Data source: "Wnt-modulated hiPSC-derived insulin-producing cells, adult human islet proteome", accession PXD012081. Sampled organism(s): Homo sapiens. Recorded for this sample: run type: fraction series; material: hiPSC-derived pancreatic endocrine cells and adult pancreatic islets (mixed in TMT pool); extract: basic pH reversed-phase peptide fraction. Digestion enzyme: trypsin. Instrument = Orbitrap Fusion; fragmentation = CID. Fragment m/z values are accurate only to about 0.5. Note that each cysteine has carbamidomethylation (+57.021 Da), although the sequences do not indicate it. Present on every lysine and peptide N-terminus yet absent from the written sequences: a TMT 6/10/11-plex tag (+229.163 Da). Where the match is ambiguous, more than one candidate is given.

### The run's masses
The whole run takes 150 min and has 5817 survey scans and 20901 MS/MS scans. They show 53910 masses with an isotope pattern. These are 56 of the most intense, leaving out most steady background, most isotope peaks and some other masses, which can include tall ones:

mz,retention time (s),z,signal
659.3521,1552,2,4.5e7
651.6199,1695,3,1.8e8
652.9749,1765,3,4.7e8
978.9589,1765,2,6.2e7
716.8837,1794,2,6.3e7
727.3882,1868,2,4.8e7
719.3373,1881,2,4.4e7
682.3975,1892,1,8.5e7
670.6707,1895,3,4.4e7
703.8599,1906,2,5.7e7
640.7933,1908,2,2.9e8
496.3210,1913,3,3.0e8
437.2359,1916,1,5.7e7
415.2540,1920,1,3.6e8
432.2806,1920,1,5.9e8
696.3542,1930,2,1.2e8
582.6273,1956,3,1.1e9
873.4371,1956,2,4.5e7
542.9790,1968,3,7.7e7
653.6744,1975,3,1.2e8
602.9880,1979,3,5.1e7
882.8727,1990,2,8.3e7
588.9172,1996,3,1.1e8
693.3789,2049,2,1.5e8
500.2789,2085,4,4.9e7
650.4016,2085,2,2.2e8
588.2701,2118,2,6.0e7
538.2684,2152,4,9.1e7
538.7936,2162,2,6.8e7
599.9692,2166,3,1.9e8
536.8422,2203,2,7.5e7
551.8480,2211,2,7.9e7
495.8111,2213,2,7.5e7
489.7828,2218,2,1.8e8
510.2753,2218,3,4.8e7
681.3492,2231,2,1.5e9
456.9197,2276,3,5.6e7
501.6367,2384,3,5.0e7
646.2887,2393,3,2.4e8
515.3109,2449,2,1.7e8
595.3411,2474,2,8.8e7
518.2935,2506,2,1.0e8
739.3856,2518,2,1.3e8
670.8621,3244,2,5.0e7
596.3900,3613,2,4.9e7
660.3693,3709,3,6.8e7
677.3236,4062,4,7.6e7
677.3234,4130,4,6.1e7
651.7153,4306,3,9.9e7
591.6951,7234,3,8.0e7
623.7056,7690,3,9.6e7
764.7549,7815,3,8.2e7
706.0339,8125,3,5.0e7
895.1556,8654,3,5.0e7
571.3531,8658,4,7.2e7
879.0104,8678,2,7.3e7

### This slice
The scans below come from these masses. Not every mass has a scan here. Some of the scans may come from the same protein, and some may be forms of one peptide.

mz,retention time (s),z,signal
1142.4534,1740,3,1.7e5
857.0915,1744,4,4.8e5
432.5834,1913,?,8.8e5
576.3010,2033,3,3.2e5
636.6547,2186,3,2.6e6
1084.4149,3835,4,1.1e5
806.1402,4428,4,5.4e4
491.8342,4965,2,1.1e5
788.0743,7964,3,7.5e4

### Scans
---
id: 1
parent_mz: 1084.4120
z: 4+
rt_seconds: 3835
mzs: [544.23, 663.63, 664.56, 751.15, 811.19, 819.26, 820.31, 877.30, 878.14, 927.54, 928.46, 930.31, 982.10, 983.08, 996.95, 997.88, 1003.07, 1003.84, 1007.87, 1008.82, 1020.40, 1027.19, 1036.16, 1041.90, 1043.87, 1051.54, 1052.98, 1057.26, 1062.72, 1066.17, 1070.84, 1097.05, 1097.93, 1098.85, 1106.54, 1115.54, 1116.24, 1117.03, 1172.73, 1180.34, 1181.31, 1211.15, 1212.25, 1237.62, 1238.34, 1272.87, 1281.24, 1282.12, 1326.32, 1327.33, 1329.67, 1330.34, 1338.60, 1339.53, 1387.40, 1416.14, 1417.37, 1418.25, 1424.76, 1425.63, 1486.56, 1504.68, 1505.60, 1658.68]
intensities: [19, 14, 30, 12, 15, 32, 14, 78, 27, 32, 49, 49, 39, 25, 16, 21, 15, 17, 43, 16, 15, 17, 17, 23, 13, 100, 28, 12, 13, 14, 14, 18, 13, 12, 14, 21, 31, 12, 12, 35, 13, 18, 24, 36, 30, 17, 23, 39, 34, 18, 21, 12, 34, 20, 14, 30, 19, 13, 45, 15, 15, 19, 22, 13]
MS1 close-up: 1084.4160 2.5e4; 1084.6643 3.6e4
Ions assigned:
1051.54	y18++
877.30	y15++
1424.76	y25++
1007.87	y17++
982.10	b5
1237.62	y21++
1180.34	y20++
1338.60	y23++
1326.32	b8
819.26	b4
1116.24	y19++
983.08	b5 M+1
1041.90	y27+++
1281.24	y22++
544.23	b2
1504.68	y26++
1327.33	b8 M+1
1027.19	y9
1486.56	b9
811.19	y7
820.31	b4 M+1
Best match: WQCDYDNDCGDNSDEESCTPRPCSESEFSCANGR picked at isotope +1
Estimated probability: 55%
Close rivals: WQCDYDNDCGDN[Deamidated]SDEESCTPRPCSESEFSCANGR 15%; WQCDYDN[Deamidated]DCGDNSDEESCTPRPCSESEFSCANGR 10%
Source protein: Prolow-density lipoprotein receptor-related protein 1 (LRP1, Q07954), if the peptide is right

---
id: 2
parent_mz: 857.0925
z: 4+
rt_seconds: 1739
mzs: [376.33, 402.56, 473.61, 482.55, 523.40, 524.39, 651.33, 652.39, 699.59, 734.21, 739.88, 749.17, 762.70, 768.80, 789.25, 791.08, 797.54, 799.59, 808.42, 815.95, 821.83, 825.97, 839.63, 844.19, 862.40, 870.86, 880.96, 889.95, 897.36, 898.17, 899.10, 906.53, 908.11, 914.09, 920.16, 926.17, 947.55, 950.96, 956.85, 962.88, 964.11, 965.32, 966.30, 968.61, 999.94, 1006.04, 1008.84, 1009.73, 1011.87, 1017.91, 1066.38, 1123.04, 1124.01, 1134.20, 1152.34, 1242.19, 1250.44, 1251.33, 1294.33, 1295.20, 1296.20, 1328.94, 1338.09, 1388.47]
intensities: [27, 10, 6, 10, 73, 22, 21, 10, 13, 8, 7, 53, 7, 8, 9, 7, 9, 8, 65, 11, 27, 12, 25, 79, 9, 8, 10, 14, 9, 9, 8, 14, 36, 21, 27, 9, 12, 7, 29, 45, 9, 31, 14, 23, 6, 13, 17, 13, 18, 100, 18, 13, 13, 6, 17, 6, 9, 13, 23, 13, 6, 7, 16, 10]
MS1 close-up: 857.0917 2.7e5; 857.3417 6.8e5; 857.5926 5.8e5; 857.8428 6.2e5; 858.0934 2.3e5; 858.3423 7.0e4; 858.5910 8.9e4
Ions assigned:
523.40	y2
908.11	y14++
965.32	y15++
376.33	y1
821.83	y20+++
839.63	y5
1294.33	b21++
524.39	y2 M+1
651.33	y3
1066.38	y17++
1008.84	y16++
906.53	b14++
699.59	y10++
1006.04	b16-H2O++
652.39	y3 M+1
1388.47	b23++
1250.44	b20++
897.36	b14-H2O++
734.21	b4
870.86	b13++
999.94	y16-H2O++
Best match: CDNDNDCGDNSDEAGCSHSCSSTQFK
Estimated probability: 99%
Source protein: Prolow-density lipoprotein receptor-related protein 1 (LRP1, Q07954)

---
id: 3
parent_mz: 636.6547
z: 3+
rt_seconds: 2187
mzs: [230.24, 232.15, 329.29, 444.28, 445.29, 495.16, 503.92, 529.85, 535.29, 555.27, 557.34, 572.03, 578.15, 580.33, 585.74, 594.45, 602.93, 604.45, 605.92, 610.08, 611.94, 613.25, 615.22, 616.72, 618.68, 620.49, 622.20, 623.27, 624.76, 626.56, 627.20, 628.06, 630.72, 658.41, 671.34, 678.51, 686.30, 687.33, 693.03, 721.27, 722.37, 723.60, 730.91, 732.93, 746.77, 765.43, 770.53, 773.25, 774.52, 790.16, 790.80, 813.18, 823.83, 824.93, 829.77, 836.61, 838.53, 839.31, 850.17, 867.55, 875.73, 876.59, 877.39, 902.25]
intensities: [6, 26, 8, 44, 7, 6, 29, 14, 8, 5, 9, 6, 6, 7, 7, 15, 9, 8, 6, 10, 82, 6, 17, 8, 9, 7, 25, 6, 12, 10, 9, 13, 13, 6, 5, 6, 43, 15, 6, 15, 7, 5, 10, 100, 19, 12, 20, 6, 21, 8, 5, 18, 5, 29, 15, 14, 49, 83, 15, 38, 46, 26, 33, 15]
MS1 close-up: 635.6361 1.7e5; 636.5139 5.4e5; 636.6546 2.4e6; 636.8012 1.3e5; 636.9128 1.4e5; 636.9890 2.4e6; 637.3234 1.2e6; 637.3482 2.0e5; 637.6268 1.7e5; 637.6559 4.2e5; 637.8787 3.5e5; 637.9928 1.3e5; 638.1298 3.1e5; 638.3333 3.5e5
Ions assigned:
732.93	y13++
839.31	b13++
611.94	y11++
444.28	b2
686.30	b4
867.55	b14++
503.92	y9++
232.15	y2
622.20	y6
774.52	b12++
902.25	b6
594.45	b8++
850.17	y8
721.27	y7
529.85	b7++
630.72	p-H2O+++
765.43	b12-H2O++
730.91	b11++
557.34	b3
329.29	b1
790.16	y14++
535.29	y5
722.37	y7 M+1
445.29	b2 M+1
623.27	y6 M+1
773.25	b5
Best match: VDLESEREVSSSEGR
Estimated probability: 99%
Source protein: Ras-related protein Rap-2a (RAP2A, P10114)

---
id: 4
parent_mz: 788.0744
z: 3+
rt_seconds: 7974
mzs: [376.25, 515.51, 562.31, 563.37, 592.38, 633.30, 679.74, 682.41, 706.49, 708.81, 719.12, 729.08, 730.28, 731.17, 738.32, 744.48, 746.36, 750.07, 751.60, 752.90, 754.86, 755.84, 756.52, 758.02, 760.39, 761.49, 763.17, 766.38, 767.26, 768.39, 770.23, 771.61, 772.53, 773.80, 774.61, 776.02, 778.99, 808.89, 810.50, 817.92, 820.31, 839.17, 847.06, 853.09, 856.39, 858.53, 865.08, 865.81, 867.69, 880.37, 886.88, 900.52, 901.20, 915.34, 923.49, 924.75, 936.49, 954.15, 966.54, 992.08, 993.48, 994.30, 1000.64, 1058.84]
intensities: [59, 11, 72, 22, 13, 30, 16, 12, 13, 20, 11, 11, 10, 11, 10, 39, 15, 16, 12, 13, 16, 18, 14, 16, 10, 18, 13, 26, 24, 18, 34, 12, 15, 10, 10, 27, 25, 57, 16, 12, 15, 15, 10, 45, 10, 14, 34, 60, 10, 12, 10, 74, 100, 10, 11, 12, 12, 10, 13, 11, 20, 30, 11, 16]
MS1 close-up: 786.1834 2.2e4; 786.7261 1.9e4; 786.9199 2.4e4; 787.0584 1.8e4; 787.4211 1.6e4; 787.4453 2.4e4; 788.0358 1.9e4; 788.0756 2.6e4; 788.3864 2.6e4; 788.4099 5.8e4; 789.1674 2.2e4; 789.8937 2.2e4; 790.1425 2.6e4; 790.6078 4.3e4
Ions assigned:
901.20	b14++
562.31	y2
865.81	b13++
376.25	y1
808.89	b12++
744.48	b11++
633.30	y3
994.30	b15++
563.37	y2 M+1
679.74	b10++
746.36	y4
924.75	y14++
682.41	b4-H2O
Best match: WVQGNTDEAQEELAWK
Estimated probability: 90%
Source protein: A-kinase anchor protein 10, mitochondrial (AKAP10, O43572)

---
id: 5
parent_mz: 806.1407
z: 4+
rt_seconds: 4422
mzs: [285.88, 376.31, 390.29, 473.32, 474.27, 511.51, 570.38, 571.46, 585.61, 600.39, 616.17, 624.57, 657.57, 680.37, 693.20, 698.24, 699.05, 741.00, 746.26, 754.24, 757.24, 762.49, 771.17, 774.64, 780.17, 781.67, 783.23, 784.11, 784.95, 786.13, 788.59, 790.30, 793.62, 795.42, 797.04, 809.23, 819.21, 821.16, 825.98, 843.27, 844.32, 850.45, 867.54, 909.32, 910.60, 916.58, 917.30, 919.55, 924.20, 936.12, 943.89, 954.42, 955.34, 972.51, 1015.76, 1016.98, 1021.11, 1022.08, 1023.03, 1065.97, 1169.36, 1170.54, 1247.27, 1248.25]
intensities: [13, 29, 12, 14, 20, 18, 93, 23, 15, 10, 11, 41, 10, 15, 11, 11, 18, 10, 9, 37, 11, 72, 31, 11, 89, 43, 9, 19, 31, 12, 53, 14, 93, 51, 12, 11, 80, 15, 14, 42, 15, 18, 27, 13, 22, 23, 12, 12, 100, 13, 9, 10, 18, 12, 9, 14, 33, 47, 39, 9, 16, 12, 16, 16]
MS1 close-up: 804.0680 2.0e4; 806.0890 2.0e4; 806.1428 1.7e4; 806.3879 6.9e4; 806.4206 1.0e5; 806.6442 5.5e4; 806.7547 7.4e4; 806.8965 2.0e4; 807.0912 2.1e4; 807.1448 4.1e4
Ions assigned:
819.21	b12++
843.27	y7
910.60	b14-H2O++
474.27	b2
955.34	y23+++ or b15++
850.45	y13++
821.16	b5
844.32	y7 M+1
972.51	y15++
919.55	b14++
657.57	y9++
746.26	y6
1065.97	y17++
Best match: EDSMEDRGEEDDSLAIKPPQQMSR
Estimated probability: 99%
Source protein: Cyclin-dependent kinase 11A (CDK11A, Q9UQ88) (or a close relative)

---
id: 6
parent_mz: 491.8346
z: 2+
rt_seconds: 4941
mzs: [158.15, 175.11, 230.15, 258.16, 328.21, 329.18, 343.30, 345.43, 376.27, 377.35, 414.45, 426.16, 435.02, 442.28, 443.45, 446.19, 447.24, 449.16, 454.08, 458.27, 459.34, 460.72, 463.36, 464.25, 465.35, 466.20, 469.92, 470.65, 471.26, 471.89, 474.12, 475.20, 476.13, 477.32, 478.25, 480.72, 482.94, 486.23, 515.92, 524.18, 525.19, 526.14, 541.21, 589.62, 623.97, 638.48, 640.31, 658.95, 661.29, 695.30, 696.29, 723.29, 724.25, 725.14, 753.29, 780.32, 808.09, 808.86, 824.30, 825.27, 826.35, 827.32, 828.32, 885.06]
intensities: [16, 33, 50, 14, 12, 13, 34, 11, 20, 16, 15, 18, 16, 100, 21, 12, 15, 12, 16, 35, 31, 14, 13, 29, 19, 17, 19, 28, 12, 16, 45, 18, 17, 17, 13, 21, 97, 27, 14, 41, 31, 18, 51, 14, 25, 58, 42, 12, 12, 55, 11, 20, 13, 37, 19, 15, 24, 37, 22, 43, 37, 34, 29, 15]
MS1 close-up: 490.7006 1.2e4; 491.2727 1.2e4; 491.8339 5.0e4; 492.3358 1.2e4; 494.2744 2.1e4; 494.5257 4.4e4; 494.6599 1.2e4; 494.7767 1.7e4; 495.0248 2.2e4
Ions assigned:
442.28	b2
482.94	p-H2O++
638.48	b4
695.30	b5
541.21	y5
640.31	y6
343.30	b1
175.11	y1
443.45	b2 M+1
158.15	y1-NH3
328.21	y3-NH3
696.29	b5 M+1
Best match: LVPVGLR
Estimated probability: 60%

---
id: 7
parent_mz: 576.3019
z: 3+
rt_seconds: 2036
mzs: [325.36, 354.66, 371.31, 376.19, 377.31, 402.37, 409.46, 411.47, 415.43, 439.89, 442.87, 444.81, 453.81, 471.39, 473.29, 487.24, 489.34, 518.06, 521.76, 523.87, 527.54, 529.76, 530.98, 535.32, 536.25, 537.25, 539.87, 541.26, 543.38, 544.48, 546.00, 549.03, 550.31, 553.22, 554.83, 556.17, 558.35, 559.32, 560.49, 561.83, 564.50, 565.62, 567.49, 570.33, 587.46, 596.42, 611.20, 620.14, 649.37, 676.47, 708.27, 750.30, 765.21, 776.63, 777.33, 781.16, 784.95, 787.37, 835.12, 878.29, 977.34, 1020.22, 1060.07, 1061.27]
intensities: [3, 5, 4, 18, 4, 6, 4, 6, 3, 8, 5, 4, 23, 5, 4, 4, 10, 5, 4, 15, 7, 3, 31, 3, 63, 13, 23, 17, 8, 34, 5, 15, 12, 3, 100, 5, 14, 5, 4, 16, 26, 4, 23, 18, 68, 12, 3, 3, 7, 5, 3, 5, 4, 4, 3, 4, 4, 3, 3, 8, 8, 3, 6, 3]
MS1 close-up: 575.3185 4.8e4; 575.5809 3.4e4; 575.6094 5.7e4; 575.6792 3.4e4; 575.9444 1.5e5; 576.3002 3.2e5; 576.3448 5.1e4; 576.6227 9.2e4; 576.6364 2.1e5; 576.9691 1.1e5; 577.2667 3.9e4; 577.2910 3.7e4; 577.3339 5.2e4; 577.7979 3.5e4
Ions assigned:
587.46	b10-H2O++
536.25	y2
530.98	b9-H2O++
539.87	b9++
453.81	b7++
376.19	y1
570.33	p-H2O+++
537.25	y2 M+1
596.42	b10++
489.34	b8++
977.34	b8
649.37	y3
750.30	y4
473.29	b3
377.31	y1 M+1
620.14	b4
Best match: GEGM[Oxidation]SQAATICK
Estimated probability: 99%
Source protein: Fumarylacetoacetase (FAH, P16930)

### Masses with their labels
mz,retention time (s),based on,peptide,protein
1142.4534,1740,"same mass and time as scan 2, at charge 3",CDNDNDCGDNSDEAGCSHSCSSTQFK,LRP1
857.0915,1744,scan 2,CDNDNDCGDNSDEAGCSHSCSSTQFK,LRP1
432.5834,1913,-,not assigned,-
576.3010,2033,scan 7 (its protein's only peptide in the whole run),GEGM[Oxidation]SQAATICK,FAH (rests on one peptide)
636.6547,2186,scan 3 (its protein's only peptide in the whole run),VDLESEREVSSSEGR,RAP2A (rests on one peptide)
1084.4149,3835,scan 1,WQCDYDNDCGDNSDEESCTPRPCSESEFSCANGR picked at isotope +1 (uncertain),"LRP1, if the peptide is right"
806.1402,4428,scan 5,EDSMEDRGEEDDSLAIKPPQQMSR,CDK11A (or a close relative)
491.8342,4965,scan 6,LVPVGLR (uncertain),-
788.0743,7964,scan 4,WVQGNTDEAQEELAWK,AKAP10